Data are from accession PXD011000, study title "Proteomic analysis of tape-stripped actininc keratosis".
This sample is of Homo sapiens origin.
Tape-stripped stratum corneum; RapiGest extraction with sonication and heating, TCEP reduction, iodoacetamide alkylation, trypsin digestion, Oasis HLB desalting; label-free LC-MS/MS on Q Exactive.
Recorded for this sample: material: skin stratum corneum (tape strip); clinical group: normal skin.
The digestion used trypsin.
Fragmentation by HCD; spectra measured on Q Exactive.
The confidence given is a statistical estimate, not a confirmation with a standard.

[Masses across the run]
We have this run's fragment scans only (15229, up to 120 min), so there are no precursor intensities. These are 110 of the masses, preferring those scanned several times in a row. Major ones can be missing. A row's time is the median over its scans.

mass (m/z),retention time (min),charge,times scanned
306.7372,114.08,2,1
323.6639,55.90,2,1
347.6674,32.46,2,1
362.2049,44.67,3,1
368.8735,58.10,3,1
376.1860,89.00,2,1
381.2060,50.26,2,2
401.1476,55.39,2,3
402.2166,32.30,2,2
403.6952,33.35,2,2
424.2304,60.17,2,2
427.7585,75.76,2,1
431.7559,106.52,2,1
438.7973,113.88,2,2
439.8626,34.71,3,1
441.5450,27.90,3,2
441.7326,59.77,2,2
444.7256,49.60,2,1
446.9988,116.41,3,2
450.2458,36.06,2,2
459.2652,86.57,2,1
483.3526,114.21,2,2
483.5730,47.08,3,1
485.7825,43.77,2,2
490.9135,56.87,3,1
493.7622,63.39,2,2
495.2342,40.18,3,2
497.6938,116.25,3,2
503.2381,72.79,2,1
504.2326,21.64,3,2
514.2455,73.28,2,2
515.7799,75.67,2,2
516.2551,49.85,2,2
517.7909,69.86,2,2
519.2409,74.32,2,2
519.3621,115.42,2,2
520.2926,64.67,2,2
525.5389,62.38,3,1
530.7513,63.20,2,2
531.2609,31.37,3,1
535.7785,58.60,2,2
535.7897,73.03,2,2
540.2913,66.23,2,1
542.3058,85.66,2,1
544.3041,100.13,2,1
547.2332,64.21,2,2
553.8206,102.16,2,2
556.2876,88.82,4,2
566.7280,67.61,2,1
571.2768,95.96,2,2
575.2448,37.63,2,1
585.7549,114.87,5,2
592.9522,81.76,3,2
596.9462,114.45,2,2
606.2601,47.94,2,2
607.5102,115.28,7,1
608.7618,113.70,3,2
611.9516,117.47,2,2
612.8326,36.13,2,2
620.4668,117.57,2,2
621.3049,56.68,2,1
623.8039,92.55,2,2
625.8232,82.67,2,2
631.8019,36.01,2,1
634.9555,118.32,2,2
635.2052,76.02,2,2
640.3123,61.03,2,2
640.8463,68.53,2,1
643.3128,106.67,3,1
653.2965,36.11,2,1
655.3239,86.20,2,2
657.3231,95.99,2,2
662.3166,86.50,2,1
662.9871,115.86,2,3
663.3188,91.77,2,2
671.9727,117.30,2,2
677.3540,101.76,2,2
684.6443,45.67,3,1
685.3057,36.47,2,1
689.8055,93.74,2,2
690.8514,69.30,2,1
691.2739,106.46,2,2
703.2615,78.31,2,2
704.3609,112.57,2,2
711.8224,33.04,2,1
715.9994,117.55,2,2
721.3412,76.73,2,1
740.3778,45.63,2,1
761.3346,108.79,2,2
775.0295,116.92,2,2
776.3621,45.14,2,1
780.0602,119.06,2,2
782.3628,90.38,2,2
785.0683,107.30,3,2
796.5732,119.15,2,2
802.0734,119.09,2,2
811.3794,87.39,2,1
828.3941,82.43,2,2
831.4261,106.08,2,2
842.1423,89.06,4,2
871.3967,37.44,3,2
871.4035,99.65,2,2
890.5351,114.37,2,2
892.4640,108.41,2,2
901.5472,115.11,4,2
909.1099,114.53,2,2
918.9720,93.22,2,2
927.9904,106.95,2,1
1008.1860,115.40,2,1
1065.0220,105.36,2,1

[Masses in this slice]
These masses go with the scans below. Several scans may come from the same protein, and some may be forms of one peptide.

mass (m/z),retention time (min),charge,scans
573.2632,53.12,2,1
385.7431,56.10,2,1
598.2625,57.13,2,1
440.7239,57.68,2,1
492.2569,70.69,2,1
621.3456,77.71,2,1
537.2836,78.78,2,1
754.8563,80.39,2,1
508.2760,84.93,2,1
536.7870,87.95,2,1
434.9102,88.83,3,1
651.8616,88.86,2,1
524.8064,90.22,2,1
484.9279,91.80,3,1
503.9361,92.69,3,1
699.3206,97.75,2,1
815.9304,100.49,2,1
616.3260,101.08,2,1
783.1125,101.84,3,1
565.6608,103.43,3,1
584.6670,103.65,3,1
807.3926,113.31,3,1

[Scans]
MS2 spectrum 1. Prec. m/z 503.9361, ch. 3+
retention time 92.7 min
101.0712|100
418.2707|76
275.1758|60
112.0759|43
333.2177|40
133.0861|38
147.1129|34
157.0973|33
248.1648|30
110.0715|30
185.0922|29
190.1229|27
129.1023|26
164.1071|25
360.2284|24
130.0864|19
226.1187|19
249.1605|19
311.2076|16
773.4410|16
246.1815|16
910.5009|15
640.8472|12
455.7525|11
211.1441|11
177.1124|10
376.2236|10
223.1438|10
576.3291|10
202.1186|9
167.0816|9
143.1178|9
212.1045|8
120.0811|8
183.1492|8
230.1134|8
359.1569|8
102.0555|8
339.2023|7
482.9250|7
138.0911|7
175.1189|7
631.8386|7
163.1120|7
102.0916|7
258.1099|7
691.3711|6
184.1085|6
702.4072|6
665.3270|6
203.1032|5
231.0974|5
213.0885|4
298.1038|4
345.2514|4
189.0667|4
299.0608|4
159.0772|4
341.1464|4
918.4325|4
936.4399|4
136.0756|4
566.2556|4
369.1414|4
Potential peptides:
* [+57.0215]-ATEGAIHAVEEVVK - 85%
* something else - 15%
Protein: Protein FAM25A (FAM25A, B3EWG3)
What each peak is: y1 +K = 147.1129; y2 +V = 246.1815; y3 +V = 345.2514; y6 +VEE = 702.4072; y7 +A = 773.4410; y8 +H = 910.5009; y8^2 = 455.7525; y11^2 +GAI = 576.3291; y12^2 +E = 640.8472; y13^2 +T = 691.3711; b2 +[+57.0215]-AT = 230.1134; b3 +E = 359.1569; y1-H2O = 129.1023; y1-NH3 = 130.0864; y12-H2O^2 = 631.8386; b2-H2O = 212.1045; b3-H2O = 341.1464; a1 = 101.0712; a2 = 202.1186; internal EGA = 258.1099; Imm-E = 102.0555; Imm-H = 110.0715

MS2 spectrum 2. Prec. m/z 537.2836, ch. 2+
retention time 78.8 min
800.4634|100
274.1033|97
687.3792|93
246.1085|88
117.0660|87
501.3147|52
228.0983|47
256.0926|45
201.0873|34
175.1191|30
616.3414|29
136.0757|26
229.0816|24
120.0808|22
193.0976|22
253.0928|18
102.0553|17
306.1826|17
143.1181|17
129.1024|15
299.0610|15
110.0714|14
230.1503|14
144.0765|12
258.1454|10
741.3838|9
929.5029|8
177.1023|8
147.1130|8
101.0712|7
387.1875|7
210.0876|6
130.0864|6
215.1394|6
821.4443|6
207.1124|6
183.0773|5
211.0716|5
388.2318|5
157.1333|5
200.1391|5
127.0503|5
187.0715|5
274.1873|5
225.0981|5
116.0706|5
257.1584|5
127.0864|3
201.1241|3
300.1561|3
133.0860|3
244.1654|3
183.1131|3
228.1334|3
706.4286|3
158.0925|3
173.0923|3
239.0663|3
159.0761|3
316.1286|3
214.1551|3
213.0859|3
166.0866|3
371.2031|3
Potential peptides:
* [+57.0215]-SEIADLNVR - 90%
Protein: Keratin, type II cytoskeletal 80 (KRT80, Q6KB66) (or a close relative)
What each peak is: y1 +R = 175.1191; y2 +V = 274.1873; y3 +N = 388.2318; y4 +L = 501.3147; y5 +D = 616.3414; y6 +A = 687.3792; y7 +I = 800.4634; y8 +E = 929.5029; b2 +[+57.0215]-SE = 274.1033; b3 +I = 387.1875; y1-NH3 = 158.0925; y2-NH3 = 257.1584; y3-NH3 = 371.2031; b2-H2O = 256.0926; a1 = 117.0660; a2 = 246.1085; internal AD-CO = 159.0761; internal AD = 187.0715; internal LN-CO = 200.1391; internal LN = 228.1334; internal IAD = 300.1561; Imm-E = 102.0553

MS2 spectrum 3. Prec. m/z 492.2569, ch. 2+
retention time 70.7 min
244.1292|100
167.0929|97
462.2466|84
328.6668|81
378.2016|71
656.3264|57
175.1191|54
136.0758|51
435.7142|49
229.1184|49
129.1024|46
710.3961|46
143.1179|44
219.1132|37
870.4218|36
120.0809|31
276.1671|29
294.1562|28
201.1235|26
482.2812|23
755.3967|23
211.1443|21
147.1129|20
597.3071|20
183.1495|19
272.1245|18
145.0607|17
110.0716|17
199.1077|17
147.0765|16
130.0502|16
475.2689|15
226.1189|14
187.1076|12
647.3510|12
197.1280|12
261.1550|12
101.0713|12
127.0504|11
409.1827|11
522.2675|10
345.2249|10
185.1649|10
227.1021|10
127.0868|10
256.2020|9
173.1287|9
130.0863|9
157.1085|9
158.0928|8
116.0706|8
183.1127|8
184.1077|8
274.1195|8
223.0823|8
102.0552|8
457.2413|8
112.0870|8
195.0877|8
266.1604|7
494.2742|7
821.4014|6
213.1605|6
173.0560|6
Potential peptides:
* IDVH[+57.0215]WTR - 90%
Protein: Zinc-alpha-2-glycoprotein (AZGP1, P25311)
What each peak is: y1 +R = 175.1191; y2 +T = 276.1671; y3 +W = 462.2466; y4 +H[+57.0215] = 656.3264; y4^2 = 328.6668; y5 +V = 755.3967; y5^2 = 378.2016; y6 +D = 870.4218; y6^2 = 435.7142; b2 +ID = 229.1184; b4 +VH[+57.0215] = 522.2675; y1-H2O = 157.1085; y1-NH3 = 158.0928; a2 = 201.1235; a4 = 494.2742; internal DVH[+57.0215] = 409.1827; Imm-H = 110.0716; Imm-R-NH3 = 112.0870

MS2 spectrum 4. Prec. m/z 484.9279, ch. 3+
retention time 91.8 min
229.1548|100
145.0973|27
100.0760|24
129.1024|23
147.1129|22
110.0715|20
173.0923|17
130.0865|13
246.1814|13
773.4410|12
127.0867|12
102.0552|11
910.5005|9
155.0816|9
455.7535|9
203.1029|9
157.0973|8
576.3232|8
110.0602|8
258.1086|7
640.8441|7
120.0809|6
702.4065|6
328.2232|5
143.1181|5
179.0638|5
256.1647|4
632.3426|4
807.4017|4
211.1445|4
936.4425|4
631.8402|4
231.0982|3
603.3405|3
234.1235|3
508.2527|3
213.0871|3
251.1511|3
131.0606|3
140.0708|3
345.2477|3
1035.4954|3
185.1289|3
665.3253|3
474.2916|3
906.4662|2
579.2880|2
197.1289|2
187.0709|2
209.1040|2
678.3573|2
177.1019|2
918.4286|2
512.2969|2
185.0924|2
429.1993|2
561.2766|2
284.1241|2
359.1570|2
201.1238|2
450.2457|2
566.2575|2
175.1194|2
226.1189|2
Against scan 1, the neutral mass is about 57.02 Da lighter. Shared peaks include scan 1's y2, y3, y6, y7, y8, y8^2, y11^2 and y12^2. Shifted by that mass: scan 1's b2 to 173.0923.
Potential peptides:
* ATEGAIHAVEEVVK - 99%
Protein: Protein FAM25A (FAM25A, B3EWG3)
What each peak is: y1 +K = 147.1129; y2 +V = 246.1814; y3 +V = 345.2477; y4 +E = 474.2916; y5 +E = 603.3405; y6 +V = 702.4065; y7 +A = 773.4410; y8 +H = 910.5005; y8^2 = 455.7535; y9^2 +I = 512.2969; y11^2 +GA = 576.3232; y12^2 +E = 640.8441; b2 +AT = 173.0923; b4 +EG = 359.1570; y1-H2O = 129.1024; y1-NH3 = 130.0865; y2-NH3 = 229.1548; y3-NH3 = 328.2232; y12-H2O^2 = 631.8402; b2-H2O = 155.0816; b3-H2O = 284.1241; a2 = 145.0973; internal AI = 185.1289; internal EG = 187.0709; internal TE-CO = 203.1029; internal HA = 209.1040; internal TE-H2O = 213.0871; internal TE = 231.0982; internal IH = 251.1511; internal EGA = 258.1086; internal AVEE = 429.1993; Imm-E = 102.0552; Imm-H = 110.0715; y12-H2O^2 13C = 632.3426

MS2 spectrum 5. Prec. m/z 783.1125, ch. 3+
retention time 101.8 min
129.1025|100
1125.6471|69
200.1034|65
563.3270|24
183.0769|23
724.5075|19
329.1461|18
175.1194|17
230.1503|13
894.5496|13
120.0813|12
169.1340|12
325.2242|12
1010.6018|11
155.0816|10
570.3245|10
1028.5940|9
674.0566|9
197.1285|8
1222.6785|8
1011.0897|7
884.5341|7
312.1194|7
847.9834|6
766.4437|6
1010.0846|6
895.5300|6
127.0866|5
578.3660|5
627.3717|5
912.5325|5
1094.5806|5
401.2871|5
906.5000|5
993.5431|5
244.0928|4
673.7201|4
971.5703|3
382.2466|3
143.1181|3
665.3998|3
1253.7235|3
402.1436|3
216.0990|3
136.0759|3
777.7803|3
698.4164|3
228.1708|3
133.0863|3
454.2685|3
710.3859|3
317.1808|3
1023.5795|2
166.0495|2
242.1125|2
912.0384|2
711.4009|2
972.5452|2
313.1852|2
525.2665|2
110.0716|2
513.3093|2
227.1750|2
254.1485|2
Potential peptides:
* AQEPVKGPVSTKPGSC[+57.0215]PIILIR - 99%
Protein: Elafin (PI3, P19957)
What each peak is: y1 +R = 175.1194; y3 +LI = 401.2871; y6 +PII = 724.5075; y7 +C[+57.0215] = 884.5341; y8 +S = 971.5703; y9 +G = 1028.5940; y10 +P = 1125.6471; y10^2 = 563.3270; y11 +K = 1253.7235; y11^2 = 627.3717; y16^2 = 847.9834; y17^2 +K = 912.0384; y19^2 +PV = 1010.0846; b2 +AQ = 200.1034; b3 +E = 329.1461; b5 +PV = 525.2665; b7 +KG = 710.3859; b9 +PV = 906.5000; b10 +S = 993.5431; b11 +T = 1094.5806; b12 +K = 1222.6785; b2-NH3 = 183.0769; b3-NH3 = 312.1194; internal GP-CO = 127.0866; internal GP = 155.0816; internal PV-CO = 169.1340; internal PV = 197.1285; internal II = 227.1750; internal VK = 228.1708; internal TK = 230.1503; internal PGS = 242.1125; internal GPV = 254.1485; internal STK = 317.1808; internal PVK = 325.2242; internal PVKG = 382.2466; internal PGSC[+57.0215] = 402.1436; internal EPVK = 454.2685; internal PVKGPV = 578.3660

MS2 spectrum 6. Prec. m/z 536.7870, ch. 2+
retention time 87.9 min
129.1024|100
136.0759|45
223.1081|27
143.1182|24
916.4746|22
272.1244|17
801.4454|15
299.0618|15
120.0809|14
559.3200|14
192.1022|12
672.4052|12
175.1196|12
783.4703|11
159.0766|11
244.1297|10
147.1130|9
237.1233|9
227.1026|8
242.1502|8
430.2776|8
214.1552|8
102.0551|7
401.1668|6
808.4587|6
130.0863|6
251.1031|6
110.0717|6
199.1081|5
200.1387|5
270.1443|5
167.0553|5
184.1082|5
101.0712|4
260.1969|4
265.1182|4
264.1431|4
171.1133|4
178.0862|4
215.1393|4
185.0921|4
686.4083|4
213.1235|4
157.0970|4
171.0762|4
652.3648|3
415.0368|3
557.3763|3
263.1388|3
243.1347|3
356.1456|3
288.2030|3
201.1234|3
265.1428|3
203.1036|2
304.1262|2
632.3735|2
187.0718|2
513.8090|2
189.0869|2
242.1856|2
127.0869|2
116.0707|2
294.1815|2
Potential peptides:
* [+57.0215]-VDELEAALR - 85%
* something else - 15%
Protein: Keratin, type II cytoskeletal 78 (KRT78, Q8N1N4) (or a close relative)
What each peak is: y1 +R = 175.1196; y2 +L = 288.2030; y4 +AA = 430.2776; y5 +E = 559.3200; y6 +L = 672.4052; y7 +E = 801.4454; y8 +D = 916.4746; b1 +[+57.0215]-V = 157.0970; b2 +D = 272.1244; b3 +E = 401.1668; a1 = 129.1024; a2 = 244.1297; Imm-E = 102.0551

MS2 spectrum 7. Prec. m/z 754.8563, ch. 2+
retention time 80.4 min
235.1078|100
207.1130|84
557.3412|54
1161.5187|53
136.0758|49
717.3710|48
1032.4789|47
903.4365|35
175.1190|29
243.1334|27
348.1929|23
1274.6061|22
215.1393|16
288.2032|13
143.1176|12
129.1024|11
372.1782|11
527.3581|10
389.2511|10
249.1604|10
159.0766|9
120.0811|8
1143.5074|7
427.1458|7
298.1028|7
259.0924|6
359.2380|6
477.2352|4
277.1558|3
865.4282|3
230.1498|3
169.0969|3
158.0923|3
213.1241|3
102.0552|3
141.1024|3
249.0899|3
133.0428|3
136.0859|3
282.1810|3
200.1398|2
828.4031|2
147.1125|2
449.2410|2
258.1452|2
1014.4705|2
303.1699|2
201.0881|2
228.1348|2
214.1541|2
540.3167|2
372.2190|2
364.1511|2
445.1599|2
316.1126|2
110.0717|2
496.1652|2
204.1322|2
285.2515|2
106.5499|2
Potential peptides:
* AYLEEE[+57.0215]C[+57.0215]PATLR - 65%
* AYLEE[+57.0215]EC[+57.0215]PATLR - 5%
* something else - 30%
Protein: Zinc-alpha-2-glycoprotein (AZGP1, P25311), if the peptide is right
What each peak is, taking the likeliest candidate: y1 +R = 175.1190; y2 +L = 288.2032; y3 +T = 389.2511; y5 +PA = 557.3412; y6 +C[+57.0215] = 717.3710; y7 +E[+57.0215] = 903.4365; y8 +E = 1032.4789; y9 +E = 1161.5187; y10 +L = 1274.6061; b2 +AY = 235.1078; b3 +L = 348.1929; b4 +E = 477.2352; y1-NH3 = 158.0923; y5-NH3 = 540.3167; y8-H2O = 1014.4705; y9-H2O = 1143.5074; a2 = 207.1130; a4 = 449.2410; internal PA-CO = 141.1024; internal PA = 169.0969; internal TL = 215.1393; internal LE = 243.1334; internal YL-CO = 249.1604; internal EE = 259.0924; internal YL = 277.1558; internal EE[+57.0215]-H2O = 298.1028; internal EE[+57.0215] = 316.1126; internal LEE = 372.1782; internal EEE[+57.0215]-H2O = 427.1458; internal EEE[+57.0215] = 445.1599; Imm-E = 102.0552; Imm-C(cam) = 133.0428; Imm-Y = 136.0758

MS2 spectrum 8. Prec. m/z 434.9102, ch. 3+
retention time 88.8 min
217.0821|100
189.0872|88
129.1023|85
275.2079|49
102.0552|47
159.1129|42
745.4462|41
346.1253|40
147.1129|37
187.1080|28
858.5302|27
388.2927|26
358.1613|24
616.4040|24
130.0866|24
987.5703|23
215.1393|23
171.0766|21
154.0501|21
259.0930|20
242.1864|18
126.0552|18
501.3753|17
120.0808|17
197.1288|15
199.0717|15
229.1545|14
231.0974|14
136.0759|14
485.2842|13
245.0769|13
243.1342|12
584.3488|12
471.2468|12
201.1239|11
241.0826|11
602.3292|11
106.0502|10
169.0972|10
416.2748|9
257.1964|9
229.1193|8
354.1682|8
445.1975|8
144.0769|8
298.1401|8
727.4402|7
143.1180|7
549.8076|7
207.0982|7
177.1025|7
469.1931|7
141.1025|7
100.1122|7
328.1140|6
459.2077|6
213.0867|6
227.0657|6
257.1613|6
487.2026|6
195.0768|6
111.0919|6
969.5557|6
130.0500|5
Potential peptides:
* VSEEIEDIIKK - 99%
Protein: Gamma-glutamylcyclotransferase (GGCT, O75223)
What each peak is: y1 +K = 147.1129; y2 +K = 275.2079; y3 +I = 388.2927; y4 +I = 501.3753; y5 +D = 616.4040; y6 +E = 745.4462; y7 +I = 858.5302; y8 +E = 987.5703; y10^2 +SE = 602.3292; b2 +VS = 187.1080; b4 +EE = 445.1975; y1-H2O = 129.1023; y1-NH3 = 130.0866; y2-H2O = 257.1964; y6-H2O = 727.4402; y8-H2O = 969.5557; y8-H2O^2 = 485.2842; y9-H2O^2 = 549.8076; b2-H2O = 169.0972; b3-H2O = 298.1401; a2 = 159.1129; internal SEE-H2O = 328.1140; internal SEE = 346.1253; internal IED = 358.1613; internal SEEI = 459.2077; internal IEDI = 471.2468; internal EIED = 487.2026; Imm-E = 102.0552

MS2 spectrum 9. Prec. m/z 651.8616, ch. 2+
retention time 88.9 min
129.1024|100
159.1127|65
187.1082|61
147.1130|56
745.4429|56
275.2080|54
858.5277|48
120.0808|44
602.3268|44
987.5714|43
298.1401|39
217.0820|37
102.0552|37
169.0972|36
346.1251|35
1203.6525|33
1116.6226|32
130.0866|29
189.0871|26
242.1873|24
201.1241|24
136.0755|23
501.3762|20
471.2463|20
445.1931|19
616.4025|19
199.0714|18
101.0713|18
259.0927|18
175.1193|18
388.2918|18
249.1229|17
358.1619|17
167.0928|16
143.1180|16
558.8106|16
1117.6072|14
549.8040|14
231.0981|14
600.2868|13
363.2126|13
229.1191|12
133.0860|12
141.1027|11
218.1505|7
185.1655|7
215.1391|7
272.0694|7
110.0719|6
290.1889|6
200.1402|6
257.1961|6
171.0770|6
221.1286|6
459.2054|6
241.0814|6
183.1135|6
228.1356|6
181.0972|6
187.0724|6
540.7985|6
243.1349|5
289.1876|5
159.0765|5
Same neutral mass as scan 8, in a different charge state and at about the same time. The peaks in common include that scan's y2, y3, y4, y5, y6, y7, y8 and y10^2.
Potential peptides:
* VSEEIEDIIKK - 99%
Protein: Gamma-glutamylcyclotransferase (GGCT, O75223)
What each peak is: y1 +K = 147.1130; y2 +K = 275.2080; y3 +I = 388.2918; y4 +I = 501.3762; y5 +D = 616.4025; y6 +E = 745.4429; y7 +I = 858.5277; y8 +E = 987.5714; y9 +E = 1116.6226; y9^2 = 558.8106; y10 +S = 1203.6525; y10^2 = 602.3268; b2 +VS = 187.1082; b4 +EE = 445.1931; y1-H2O = 129.1024; y1-NH3 = 130.0866; y2-H2O = 257.1961; y9-H2O^2 = 549.8040; b2-H2O = 169.0972; b3-H2O = 298.1401; a2 = 159.1127; internal SE-CO = 189.0871; internal SE-H2O = 199.0714; internal DI-CO = 201.1241; internal EI-CO = 215.1391; internal SE = 217.0820; internal DI = 229.1191; internal EE-CO = 231.0981; internal EE-H2O = 241.0814; internal IK = 242.1873; internal EI = 243.1349; internal EE = 259.0927; internal SEE = 346.1251; internal IED = 358.1619; internal SEEI = 459.2054; internal IEDI = 471.2463; Imm-E = 102.0552

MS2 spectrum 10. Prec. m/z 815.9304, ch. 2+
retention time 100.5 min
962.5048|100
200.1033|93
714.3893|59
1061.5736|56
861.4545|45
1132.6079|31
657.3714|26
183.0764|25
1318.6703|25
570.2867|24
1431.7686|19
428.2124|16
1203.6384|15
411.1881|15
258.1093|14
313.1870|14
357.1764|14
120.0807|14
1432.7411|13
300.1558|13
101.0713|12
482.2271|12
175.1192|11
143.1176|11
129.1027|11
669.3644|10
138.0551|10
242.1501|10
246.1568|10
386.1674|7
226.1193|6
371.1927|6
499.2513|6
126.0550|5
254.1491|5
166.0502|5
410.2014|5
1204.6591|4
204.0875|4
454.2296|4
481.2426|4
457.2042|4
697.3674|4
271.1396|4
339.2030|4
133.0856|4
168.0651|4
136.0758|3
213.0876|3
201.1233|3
Potential peptides:
* AQLDAAVTFGPSQVAR - 99%
Protein: Arylsulfatase A (ARSA, P15289)
What each peak is: y1 +R = 175.1192; y2 +A = 246.1568; y6 = 657.3714; y7 +G = 714.3893; y8 +F = 861.4545; y9 +T = 962.5048; y10 +V = 1061.5736; y11 +A = 1132.6079; y12 +A = 1203.6384; y13 +D = 1318.6703; y14 +L = 1431.7686; b2 +AQ = 200.1033; b3 +L = 313.1870; b4 +D = 428.2124; b5 +A = 499.2513; b6 +A = 570.2867; b7 +V = 669.3644; y7-NH3 = 697.3674; b2-NH3 = 183.0764; b4-H2O = 410.2014; b4-NH3 = 411.1881; b5-H2O = 481.2426; b5-NH3 = 482.2271; internal VT = 201.1233; internal QL = 242.1501; internal DAA = 258.1093; internal LDA = 300.1558; internal QLD = 357.1764; internal LDAA = 371.1927; Imm-Q = 101.0713; Imm-F = 120.0807

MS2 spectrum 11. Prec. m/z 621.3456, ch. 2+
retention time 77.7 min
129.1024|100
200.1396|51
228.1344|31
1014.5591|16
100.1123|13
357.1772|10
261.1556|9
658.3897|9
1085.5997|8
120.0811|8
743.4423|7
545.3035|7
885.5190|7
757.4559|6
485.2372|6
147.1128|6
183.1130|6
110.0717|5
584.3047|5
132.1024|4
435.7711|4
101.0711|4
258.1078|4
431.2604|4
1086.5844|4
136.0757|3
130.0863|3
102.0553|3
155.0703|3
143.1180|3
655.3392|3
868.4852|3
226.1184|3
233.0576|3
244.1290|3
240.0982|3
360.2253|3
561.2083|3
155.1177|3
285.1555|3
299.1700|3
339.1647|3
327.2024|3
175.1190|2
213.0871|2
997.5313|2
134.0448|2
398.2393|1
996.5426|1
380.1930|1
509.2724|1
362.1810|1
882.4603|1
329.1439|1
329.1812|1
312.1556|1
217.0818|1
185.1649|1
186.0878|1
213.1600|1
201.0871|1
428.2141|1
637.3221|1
Potential peptides:
* [+57.0215]-VAEQVLNAVNK - 80%
* something else - 20%
Protein: Retinoid-inducible serine carboxypeptidase (SCPEP1, Q9HB40), if the peptide is right
What each peak is: y1 +K = 147.1128; y2 +N = 261.1556; y3 +V = 360.2253; y4 +A = 431.2604; y5 +N = 545.3035; y6 +L = 658.3897; y7 +V = 757.4559; y8 +Q = 885.5190; y9 +E = 1014.5591; y10 +A = 1085.5997; b2 +[+57.0215]-VA = 228.1344; b3 +E = 357.1772; b4 +Q = 485.2372; b5 +V = 584.3047; b8 +LNA = 882.4603; y1-NH3 = 130.0863; y2-NH3 = 244.1290; y8-NH3 = 868.4852; y9-H2O = 996.5426; y9-NH3 = 997.5313; b3-H2O = 339.1647; a1 = 129.1024; a2 = 200.1396; a3 = 329.1812; internal VL-CO = 185.1649; internal NA = 186.0878; internal AE = 201.0871; internal VL = 213.1600; internal EQ-H2O = 240.0982; internal EQ = 258.1078; internal NAV = 285.1555; internal LNA = 299.1700; internal VLN = 327.2024; internal AEQ = 329.1439; internal VLNA = 398.2393; internal AEQV = 428.2141; Imm-Q = 101.0711; Imm-E = 102.0553

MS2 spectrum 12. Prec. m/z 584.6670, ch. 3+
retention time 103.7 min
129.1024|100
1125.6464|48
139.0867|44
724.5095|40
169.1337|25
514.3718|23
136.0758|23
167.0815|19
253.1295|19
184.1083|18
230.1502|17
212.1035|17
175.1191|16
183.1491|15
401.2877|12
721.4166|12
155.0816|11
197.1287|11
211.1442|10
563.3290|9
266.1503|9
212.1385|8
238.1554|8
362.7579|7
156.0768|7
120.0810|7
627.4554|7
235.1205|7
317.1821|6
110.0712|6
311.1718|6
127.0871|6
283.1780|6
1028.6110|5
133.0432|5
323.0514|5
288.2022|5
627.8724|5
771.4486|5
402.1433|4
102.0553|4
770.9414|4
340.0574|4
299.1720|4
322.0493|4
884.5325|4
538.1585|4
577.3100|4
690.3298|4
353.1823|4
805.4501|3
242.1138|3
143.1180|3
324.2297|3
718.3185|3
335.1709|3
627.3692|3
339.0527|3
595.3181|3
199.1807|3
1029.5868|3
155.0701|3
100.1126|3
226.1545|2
Compared with scan 5, this peptide measures about 595.34 Da lighter. Shared peaks include that scan's y1, y3, y6, y7, y10, y10^2 and y11^2. Moved by the same mass: scan 5's b9 to 311.1718 (b3 here).
Potential peptides:
* [+57.0215]-GPVSTKPGSC[+57.0215]PIILIR - 70%
* something else - 30%
Protein: Elafin (PI3, P19957), if the peptide is right
What each peak is: y1 +R = 175.1191; y2 +I = 288.2022; y3 +L = 401.2877; y4 +I = 514.3718; y5 +I = 627.4554; y6 +P = 724.5095; y6^2 = 362.7579; y7 +C[+57.0215] = 884.5325; y10 +PGS = 1125.6464; y10^2 = 563.3290; y11^2 +K = 627.3692; y13^2 +ST = 721.4166; y14^2 +V = 770.9414; b2 +[+57.0215]-GP = 212.1035; b3 +V = 311.1718; a2 = 184.1083; a3 = 283.1780; internal PGS = 242.1138; internal STK-H2O = 299.1720; internal STK = 317.1821; internal PII = 324.2297; internal PGSC[+57.0215] = 402.1433; Imm-C(cam) = 133.0432; y14^2 13C = 771.4486

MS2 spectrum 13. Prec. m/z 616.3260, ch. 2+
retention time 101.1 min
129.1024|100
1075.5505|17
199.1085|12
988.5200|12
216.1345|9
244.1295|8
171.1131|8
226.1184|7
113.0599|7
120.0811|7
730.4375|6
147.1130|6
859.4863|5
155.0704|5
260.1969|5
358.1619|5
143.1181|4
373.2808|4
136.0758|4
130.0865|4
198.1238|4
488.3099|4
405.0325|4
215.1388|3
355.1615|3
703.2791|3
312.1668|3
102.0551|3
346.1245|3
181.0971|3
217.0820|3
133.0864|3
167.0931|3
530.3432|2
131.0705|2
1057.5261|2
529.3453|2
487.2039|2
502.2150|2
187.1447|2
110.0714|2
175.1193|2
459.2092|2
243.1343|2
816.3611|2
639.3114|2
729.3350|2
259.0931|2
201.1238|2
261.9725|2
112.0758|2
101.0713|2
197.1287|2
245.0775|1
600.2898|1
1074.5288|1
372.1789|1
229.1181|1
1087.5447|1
Potential peptides:
* [+57.0215]-VSEEIEDIIK - 85%
* something else - 15%
Protein: Gamma-glutamylcyclotransferase (GGCT, O75223)
What each peak is: y1 +K = 147.1130; y2 +I = 260.1969; y3 +I = 373.2808; y4 +D = 488.3099; y6 +IE = 730.4375; y7 +E = 859.4863; y8 +E = 988.5200; y9 +S = 1075.5505; b2 +[+57.0215]-VS = 244.1295; b4 +EE = 502.2150; y1-NH3 = 130.0865; b2-H2O = 226.1184; b3-H2O = 355.1615; a1 = 129.1024; a2 = 216.1345; internal DI-CO = 201.1238; internal EI-CO = 215.1388; internal SE = 217.0820; internal DI = 229.1181; internal EI = 243.1343; internal ED = 245.0775; internal EE = 259.0931; internal SEE = 346.1245; internal IED = 358.1619; internal EEI = 372.1789; internal SEEI = 459.2092; internal EIED = 487.2039; Imm-E = 102.0551

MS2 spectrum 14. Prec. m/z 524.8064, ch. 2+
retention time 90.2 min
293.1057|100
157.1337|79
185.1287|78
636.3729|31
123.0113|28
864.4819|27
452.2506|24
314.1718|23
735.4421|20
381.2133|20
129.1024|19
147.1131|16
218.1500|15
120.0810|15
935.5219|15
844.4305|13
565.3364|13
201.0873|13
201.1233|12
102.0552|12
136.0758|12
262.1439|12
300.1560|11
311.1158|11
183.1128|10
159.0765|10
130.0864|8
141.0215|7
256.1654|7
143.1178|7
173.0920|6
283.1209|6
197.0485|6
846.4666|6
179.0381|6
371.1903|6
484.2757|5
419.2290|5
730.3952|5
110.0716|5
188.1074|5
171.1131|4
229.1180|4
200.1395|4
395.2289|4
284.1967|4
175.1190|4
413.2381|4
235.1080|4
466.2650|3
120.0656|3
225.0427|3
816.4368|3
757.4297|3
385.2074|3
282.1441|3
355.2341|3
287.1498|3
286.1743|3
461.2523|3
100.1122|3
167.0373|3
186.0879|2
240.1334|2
Potential peptides:
* LAEVALAYAK - 99%
Protein: Delta-aminolevulinic acid dehydratase (ALAD, P13716)
What each peak is: y1 +K = 147.1131; y2 +A = 218.1500; y3 +Y = 381.2133; y4 +A = 452.2506; y5 +L = 565.3364; y6 +A = 636.3729; y7 +V = 735.4421; y8 +E = 864.4819; y9 +A = 935.5219; b2 +LA = 185.1287; b3 +E = 314.1718; b4 +V = 413.2381; b5 +A = 484.2757; y1-H2O = 129.1024; y1-NH3 = 130.0864; y2-H2O = 200.1395; y2-NH3 = 201.1233; y8-H2O = 846.4666; b4-H2O = 395.2289; b5-H2O = 466.2650; a2 = 157.1337; a3 = 286.1743; internal VA-CO = 143.1178; internal VA = 171.1131; internal AE-CO = 173.0920; internal AE = 201.0873; internal EV = 229.1180; internal AY = 235.1080; internal ALA = 256.1654; internal AEV-H2O = 282.1441; internal VAL = 284.1967; internal AEV = 300.1560; internal VALA = 355.2341; internal AEVA = 371.1903; internal ALAY = 419.2290; Imm-E = 102.0552; Imm-Y = 136.0758

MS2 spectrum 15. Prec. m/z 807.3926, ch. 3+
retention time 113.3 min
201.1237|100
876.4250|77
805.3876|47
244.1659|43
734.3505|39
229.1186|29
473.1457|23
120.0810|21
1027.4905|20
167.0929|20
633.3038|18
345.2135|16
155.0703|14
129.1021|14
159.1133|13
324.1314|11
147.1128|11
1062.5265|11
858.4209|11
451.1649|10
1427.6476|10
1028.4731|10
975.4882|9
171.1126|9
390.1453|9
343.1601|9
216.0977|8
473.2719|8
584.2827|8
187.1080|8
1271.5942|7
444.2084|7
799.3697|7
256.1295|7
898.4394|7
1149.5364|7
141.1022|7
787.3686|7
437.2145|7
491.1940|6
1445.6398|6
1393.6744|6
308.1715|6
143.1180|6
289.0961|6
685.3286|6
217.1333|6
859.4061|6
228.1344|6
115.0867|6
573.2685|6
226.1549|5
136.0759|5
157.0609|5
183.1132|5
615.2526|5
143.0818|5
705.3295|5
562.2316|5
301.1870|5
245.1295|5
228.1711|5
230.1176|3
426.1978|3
Potential peptides:
* DLNTFLH[+57.0215]EPFSSVAATC[+57.0215]QTPK - 70%
* something else - 30%
Protein: Ribonuclease 7 (RNASE7, Q9H1E1), if the peptide is right
What each peak is: y1 +K = 147.1128; y2 +P = 244.1659; y3 +T = 345.2135; y4 +Q = 473.2719; y5 +C[+57.0215] = 633.3038; y6 +T = 734.3505; y7 +A = 805.3876; y8 +A = 876.4250; y9 +V = 975.4882; y10 +S = 1062.5265; y13 +PFS = 1393.6744; b2 +DL = 229.1186; b3 +N = 343.1601; b4 +T = 444.2084; b7 +FLH[+57.0215] = 898.4394; b8 +E = 1027.4905; b10 +PF = 1271.5942; y1-H2O = 129.1021; y2-H2O = 226.1549; y4-H2O^2 = 228.1344; y8-H2O = 858.4209; y8-NH3 = 859.4061; b4-H2O = 426.1978; b5-H2O = 573.2685; b12-H2O = 1427.6476; a2 = 201.1237; internal AA-CO = 115.0867; internal AA = 143.0818; internal VA-CO = 143.1180; internal SV-CO = 159.1133; internal VA = 171.1126; internal SV = 187.1080; internal NT = 216.0977; internal PF-CO = 217.1333; internal PF = 245.1295; internal C[+57.0215]Q = 289.0961; internal LH[+57.0215] = 308.1715; internal H[+57.0215]E = 324.1314; internal TC[+57.0215]Q = 390.1453; internal LH[+57.0215]E = 437.2145; internal TC[+57.0215]QT = 491.1940; internal FLH[+57.0215]E = 584.2827; Imm-F = 120.0810

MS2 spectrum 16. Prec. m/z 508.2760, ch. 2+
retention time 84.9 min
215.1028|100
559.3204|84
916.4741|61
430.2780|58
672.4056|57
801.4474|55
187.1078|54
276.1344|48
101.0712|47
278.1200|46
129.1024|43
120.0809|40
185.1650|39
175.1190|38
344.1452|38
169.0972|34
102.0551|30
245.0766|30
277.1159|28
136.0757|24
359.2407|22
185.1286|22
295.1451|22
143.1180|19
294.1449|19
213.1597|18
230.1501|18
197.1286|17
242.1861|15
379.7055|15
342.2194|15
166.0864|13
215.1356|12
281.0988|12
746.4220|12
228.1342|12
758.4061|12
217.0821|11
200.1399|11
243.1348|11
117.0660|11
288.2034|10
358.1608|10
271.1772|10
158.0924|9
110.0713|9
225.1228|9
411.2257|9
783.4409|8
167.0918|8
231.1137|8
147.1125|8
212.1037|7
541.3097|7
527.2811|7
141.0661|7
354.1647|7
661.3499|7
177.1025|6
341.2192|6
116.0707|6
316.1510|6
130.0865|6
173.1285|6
Compared with scan 6, the neutral mass is about 57.02 Da lighter. Recurring here: that scan's y1, y2, y4, y5, y6, y7 and y8. Shifted by that mass: scan 6's b2 to 215.1028, b3 to 344.1452.
Potential peptides:
* VDELEAALR - 99%
Protein: Keratin, type II cytoskeletal 78 (KRT78, Q8N1N4) (or a close relative)
What each peak is: y1 +R = 175.1190; y2 +L = 288.2034; y3 +A = 359.2407; y4 +A = 430.2780; y5 +E = 559.3204; y6 +L = 672.4056; y7 +E = 801.4474; y8 +D = 916.4741; b2 +VD = 215.1028; b3 +E = 344.1452; y1-NH3 = 158.0924; y2-NH3 = 271.1772; y5-H2O = 541.3097; y7-H2O = 783.4409; a2 = 187.1078; a3 = 316.1510; internal AL = 185.1286; internal DE-CO = 217.0821; internal EL-H2O = 225.1228; internal EL = 243.1348; internal DE = 245.0766; internal DEL = 358.1608; Imm-E = 102.0551

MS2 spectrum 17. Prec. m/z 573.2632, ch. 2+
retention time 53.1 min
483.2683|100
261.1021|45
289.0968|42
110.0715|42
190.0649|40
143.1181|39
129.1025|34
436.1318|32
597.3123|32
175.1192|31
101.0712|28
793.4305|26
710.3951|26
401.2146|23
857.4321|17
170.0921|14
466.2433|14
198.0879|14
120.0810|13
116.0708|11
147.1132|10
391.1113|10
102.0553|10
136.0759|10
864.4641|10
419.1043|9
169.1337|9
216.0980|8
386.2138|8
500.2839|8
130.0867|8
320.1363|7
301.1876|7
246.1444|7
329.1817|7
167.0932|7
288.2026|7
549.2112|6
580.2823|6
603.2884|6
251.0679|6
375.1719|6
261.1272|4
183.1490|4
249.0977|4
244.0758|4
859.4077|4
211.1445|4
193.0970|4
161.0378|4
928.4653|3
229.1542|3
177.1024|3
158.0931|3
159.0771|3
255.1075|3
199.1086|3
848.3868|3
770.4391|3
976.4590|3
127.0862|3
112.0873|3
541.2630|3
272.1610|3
Potential peptides:
* [+57.0215]-C[+57.0215]AM[+15.9949]LNPPNR - 75%
* something else - 25%
Protein: Elafin (PI3, P19957), if the peptide is right
What each peak is: y1 +R = 175.1192; y3 +PN = 386.2138; y4 +P = 483.2683; y5 +N = 597.3123; y6 +L = 710.3951; y7 +M[+15.9949] = 857.4321; y8 +A = 928.4653; b2 +[+57.0215]-C[+57.0215]A = 289.0968; b3 +M[+15.9949] = 436.1318; b4 +L = 549.2112; y1-NH3 = 158.0931; y4-NH3 = 466.2433; y5-NH3 = 580.2823; y7-CH4SO = 793.4305; y8-CH4SO = 864.4641; a1 = 190.0649; a2 = 261.1021; parent-CH4SO^2 = 541.2630; internal M[+15.9949]L = 261.1272; internal M[+15.9949]LN = 375.1719; Imm-R-NH3 = 112.0873

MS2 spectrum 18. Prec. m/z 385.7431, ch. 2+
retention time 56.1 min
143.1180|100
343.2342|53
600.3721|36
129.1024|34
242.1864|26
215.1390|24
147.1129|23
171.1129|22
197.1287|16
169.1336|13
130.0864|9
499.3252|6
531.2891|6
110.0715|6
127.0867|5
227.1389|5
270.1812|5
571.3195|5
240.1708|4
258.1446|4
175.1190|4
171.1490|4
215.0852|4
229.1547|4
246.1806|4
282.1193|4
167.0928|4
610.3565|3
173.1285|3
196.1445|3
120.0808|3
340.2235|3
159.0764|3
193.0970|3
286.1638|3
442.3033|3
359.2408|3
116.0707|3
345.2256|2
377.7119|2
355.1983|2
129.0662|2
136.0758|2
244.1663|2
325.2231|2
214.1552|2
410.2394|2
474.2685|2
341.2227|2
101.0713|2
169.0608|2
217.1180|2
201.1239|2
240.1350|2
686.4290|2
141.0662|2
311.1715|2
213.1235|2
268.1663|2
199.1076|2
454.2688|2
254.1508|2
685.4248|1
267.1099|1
Potential peptides:
* AVTGVPVK - 99%
Protein: Elafin (PI3, P19957)
What each peak is: y1 +K = 147.1129; y2 +V = 246.1806; y3 +P = 343.2342; y4 +V = 442.3033; y5 +G = 499.3252; y6 +T = 600.3721; b2 +AV = 171.1129; y1-H2O = 129.1024; y1-NH3 = 130.0864; y2-NH3 = 229.1547; y3-H2O = 325.2231; y7-H2O^2 = 341.2227; b3-H2O = 254.1508; b4-H2O = 311.1715; b5-H2O = 410.2394; a2 = 143.1180; a3 = 244.1663; internal TG-H2O = 141.0662; internal TG = 159.0764; internal VP-CO = 169.1336; internal VT-CO = 173.1285; internal VP = 197.1287; internal VT = 201.1239; internal VTG-H2O = 240.1350; internal VTG = 258.1446; internal TGVP = 355.1983

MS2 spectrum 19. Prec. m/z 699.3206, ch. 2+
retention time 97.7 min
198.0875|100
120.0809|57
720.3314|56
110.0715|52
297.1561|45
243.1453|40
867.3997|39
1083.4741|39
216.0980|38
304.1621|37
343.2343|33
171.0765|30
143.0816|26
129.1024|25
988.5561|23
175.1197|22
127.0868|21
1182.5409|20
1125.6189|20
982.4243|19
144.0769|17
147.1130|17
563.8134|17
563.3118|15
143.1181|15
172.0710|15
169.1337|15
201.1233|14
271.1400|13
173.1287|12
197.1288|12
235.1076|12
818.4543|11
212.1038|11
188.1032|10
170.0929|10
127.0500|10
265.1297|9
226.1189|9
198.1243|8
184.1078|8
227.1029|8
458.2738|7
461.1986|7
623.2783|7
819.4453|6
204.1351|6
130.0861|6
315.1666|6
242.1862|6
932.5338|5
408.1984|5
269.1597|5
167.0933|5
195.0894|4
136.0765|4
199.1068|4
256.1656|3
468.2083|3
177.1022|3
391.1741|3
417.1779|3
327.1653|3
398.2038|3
Potential peptides:
* [+57.0215]-GTVTDFPGFDER - 65%
* something else - 35%
Protein: Annexin A5 (ANXA5, P08758), if the peptide is right
What each peak is: y1 +R = 175.1197; y2 +E = 304.1621; y5 +GFD = 623.2783; y6 +P = 720.3314; y7 +F = 867.3997; y8 +D = 982.4243; y9 +T = 1083.4741; y10 +V = 1182.5409; b2 +[+57.0215]-GT = 216.0980; b3 +V = 315.1666; b2-H2O = 198.0875; b3-H2O = 297.1561; b4-H2O = 398.2038; a2 = 188.1032; internal TV-CO = 173.1287; internal TV = 201.1233; internal DFPG = 417.1779; Imm-F = 120.0809

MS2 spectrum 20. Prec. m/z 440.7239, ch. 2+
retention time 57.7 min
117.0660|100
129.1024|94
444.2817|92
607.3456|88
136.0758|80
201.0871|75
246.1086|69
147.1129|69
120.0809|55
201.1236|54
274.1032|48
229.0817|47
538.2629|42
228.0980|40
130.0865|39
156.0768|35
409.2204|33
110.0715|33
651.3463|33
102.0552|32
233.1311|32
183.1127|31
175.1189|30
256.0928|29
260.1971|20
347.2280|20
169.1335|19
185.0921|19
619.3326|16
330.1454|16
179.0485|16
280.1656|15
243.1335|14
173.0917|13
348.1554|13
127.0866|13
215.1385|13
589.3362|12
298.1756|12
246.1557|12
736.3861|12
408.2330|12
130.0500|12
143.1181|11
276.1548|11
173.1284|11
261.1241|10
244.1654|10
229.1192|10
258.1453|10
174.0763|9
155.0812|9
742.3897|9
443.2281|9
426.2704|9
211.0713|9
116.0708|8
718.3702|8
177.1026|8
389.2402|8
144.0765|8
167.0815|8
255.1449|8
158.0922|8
Potential peptides:
* [+57.0215]-SEYPSIK - 85%
* something else - 15%
Protein: NPC intracellular cholesterol transporter 2 (NPC2, P61916)
What each peak is: y1 +K = 147.1129; y2 +I = 260.1971; y3 +S = 347.2280; y4 +P = 444.2817; y5 +Y = 607.3456; y6 +E = 736.3861; b2 +[+57.0215]-SE = 274.1032; y1-H2O = 129.1024; y1-NH3 = 130.0865; y4-H2O = 426.2704; y5-H2O = 589.3362; y6-H2O = 718.3702; b2-H2O = 256.0928; a1 = 117.0660; a2 = 246.1086; internal PSI-H2O = 280.1656; internal PSI = 298.1756; internal YPS-H2O = 330.1454; internal YPS = 348.1554; Imm-E = 102.0552; Imm-Y = 136.0758

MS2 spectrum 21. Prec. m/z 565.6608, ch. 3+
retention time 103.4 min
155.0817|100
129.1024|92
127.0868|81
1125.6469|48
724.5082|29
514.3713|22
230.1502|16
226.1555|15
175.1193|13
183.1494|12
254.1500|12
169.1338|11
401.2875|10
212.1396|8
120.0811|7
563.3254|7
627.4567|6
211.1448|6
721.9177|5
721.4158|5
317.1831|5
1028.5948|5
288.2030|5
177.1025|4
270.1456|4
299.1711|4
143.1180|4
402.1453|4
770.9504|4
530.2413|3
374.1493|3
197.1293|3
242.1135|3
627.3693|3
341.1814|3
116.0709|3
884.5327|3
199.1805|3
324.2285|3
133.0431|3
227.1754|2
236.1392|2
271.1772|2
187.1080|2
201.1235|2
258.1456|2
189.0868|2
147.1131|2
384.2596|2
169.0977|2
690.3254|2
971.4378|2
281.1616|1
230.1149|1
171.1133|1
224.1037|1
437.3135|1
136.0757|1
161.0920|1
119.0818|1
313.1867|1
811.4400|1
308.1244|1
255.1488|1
Compared with scan 5, the neutral mass is about 652.36 Da lighter. Shared peaks include that scan's y1, y3, y6, y7, y9, y10, y10^2 and y11^2. Shifted by that mass: scan 5's b9 to 254.1500 (b3 here), b10 to 341.1814 (b4 here).
Potential peptides:
* GPVSTKPGSC[+57.0215]PIILIR - 99%
Protein: Elafin (PI3, P19957)
What each peak is: y1 +R = 175.1193; y2 +I = 288.2030; y3 +L = 401.2875; y4 +I = 514.3713; y5 +I = 627.4567; y6 +P = 724.5082; y7 +C[+57.0215] = 884.5327; y9 +GS = 1028.5948; y10 +P = 1125.6469; y10^2 = 563.3254; y11^2 +K = 627.3693; y13^2 +ST = 721.4158; y14^2 +V = 770.9504; b2 +GP = 155.0817; b3 +V = 254.1500; b4 +S = 341.1814; b9 = 811.4400; y2-NH3 = 271.1772; y3-NH3 = 384.2596; b3-H2O = 236.1392; a2 = 127.0868; a3 = 226.1555; a4 = 313.1867; internal ST-CO = 161.0920; internal VS-H2O = 169.0977; internal PV-CO = 169.1338; internal PI-CO = 183.1494; internal VS = 187.1080; internal ST = 189.0868; internal PV = 197.1293; internal II-CO = 199.1805; internal PI = 211.1448; internal TK-H2O = 212.1396; internal PGS-H2O = 224.1037; internal II = 227.1754; internal TK = 230.1502; internal PGS = 242.1135; internal STK-H2O = 299.1711; internal STK = 317.1831; internal PII = 324.2285; internal PGSC[+57.0215] = 402.1453; internal PIIL = 437.3135; Imm-C(cam) = 133.0431; y13^2 13C = 721.9177

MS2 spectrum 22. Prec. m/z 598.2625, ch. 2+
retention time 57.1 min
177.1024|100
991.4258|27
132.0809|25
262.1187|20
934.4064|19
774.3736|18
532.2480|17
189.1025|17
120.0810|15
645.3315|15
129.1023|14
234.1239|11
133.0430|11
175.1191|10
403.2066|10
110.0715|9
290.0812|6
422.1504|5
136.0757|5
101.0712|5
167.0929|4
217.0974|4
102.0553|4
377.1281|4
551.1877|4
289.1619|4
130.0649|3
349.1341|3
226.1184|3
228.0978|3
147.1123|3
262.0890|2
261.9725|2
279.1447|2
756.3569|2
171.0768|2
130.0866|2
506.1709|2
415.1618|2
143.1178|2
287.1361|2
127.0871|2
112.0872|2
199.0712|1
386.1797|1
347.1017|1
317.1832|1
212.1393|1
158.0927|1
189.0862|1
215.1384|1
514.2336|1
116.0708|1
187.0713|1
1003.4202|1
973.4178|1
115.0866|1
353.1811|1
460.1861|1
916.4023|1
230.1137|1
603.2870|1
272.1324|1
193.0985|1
Potential peptides:
* [+57.0215]-FGC[+57.0215]EIENNR - 85%
* something else - 15%
Protein: Zinc-alpha-2-glycoprotein (AZGP1, P25311)
What each peak is: y1 +R = 175.1191; y2 +N = 289.1619; y3 +N = 403.2066; y4 +E = 532.2480; y5 +I = 645.3315; y6 +E = 774.3736; y7 +C[+57.0215] = 934.4064; y8 +G = 991.4258; b2 +[+57.0215]-FG = 262.1187; b3 +C[+57.0215] = 422.1504; b4 +E = 551.1877; y1-NH3 = 158.0927; y2-NH3 = 272.1324; y3-NH3 = 386.1797; y4-H2O = 514.2336; y6-H2O = 756.3569; y7-H2O = 916.4023; y8-H2O = 973.4178; a1 = 177.1024; a2 = 234.1239; internal C[+57.0215]E = 290.0812; internal GC[+57.0215]E = 347.1017; internal GC[+57.0215]EI = 460.1861; Imm-E = 102.0553; Imm-R-NH3 = 112.0872; Imm-F = 120.0810; Imm-C(cam) = 133.0430

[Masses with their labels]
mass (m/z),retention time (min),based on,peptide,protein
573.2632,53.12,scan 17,[+57.0215]-C[+57.0215]AM[+15.9949]LNPPNR (uncertain),"PI3, if the peptide is right"
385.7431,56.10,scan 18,AVTGVPVK,PI3
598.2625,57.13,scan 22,[+57.0215]-FGC[+57.0215]EIENNR,AZGP1
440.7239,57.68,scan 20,[+57.0215]-SEYPSIK,NPC2
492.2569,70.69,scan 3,IDVH[+57.0215]WTR,AZGP1
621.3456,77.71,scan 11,[+57.0215]-VAEQVLNAVNK (uncertain),"SCPEP1, if the peptide is right"
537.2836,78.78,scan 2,[+57.0215]-SEIADLNVR,KRT80 (or a close relative)
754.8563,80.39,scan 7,AYLEEE[+57.0215]C[+57.0215]PATLR (uncertain),"AZGP1, if the peptide is right"
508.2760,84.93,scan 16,VDELEAALR,KRT78 (or a close relative)
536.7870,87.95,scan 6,[+57.0215]-VDELEAALR,KRT78 (or a close relative)
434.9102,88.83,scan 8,VSEEIEDIIKK,GGCT
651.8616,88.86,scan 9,VSEEIEDIIKK,GGCT
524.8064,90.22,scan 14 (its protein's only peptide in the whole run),LAEVALAYAK,ALAD (rests on one peptide)
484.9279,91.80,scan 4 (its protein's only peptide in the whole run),ATEGAIHAVEEVVK,FAM25A (rests on one peptide)
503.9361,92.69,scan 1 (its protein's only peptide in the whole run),[+57.0215]-ATEGAIHAVEEVVK,FAM25A (rests on one peptide)
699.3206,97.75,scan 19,[+57.0215]-GTVTDFPGFDER (uncertain),"ANXA5, if the peptide is right"
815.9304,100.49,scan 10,AQLDAAVTFGPSQVAR,ARSA
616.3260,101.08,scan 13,[+57.0215]-VSEEIEDIIK,GGCT
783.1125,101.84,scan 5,AQEPVKGPVSTKPGSC[+57.0215]PIILIR,PI3
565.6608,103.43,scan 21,GPVSTKPGSC[+57.0215]PIILIR,PI3
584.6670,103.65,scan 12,[+57.0215]-GPVSTKPGSC[+57.0215]PIILIR (uncertain),"PI3, if the peptide is right"
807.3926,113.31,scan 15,DLNTFLH[+57.0215]EPFSSVAATC[+57.0215]QTPK (uncertain),"RNASE7, if the peptide is right"

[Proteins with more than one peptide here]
- Scans 3 and 22: 2 peptides of Zinc-alpha-2-glycoprotein (AZGP1, P25311). These scans cover residues 121-129 and 235-241 of its 298 residues. Scan 7 may belong here too.
- Scans 5, 18 and 21: 3 peptides of Elafin (PI3, P19957). These scans cover residues 23-30 and 61-82 of its 117 residues. Scans 12 and 17 may belong here too.
- Scans 8, 9 and 13: 2 peptides of Gamma-glutamylcyclotransferase (GGCT, O75223). These scans cover residues 172-182 of its 188 residues.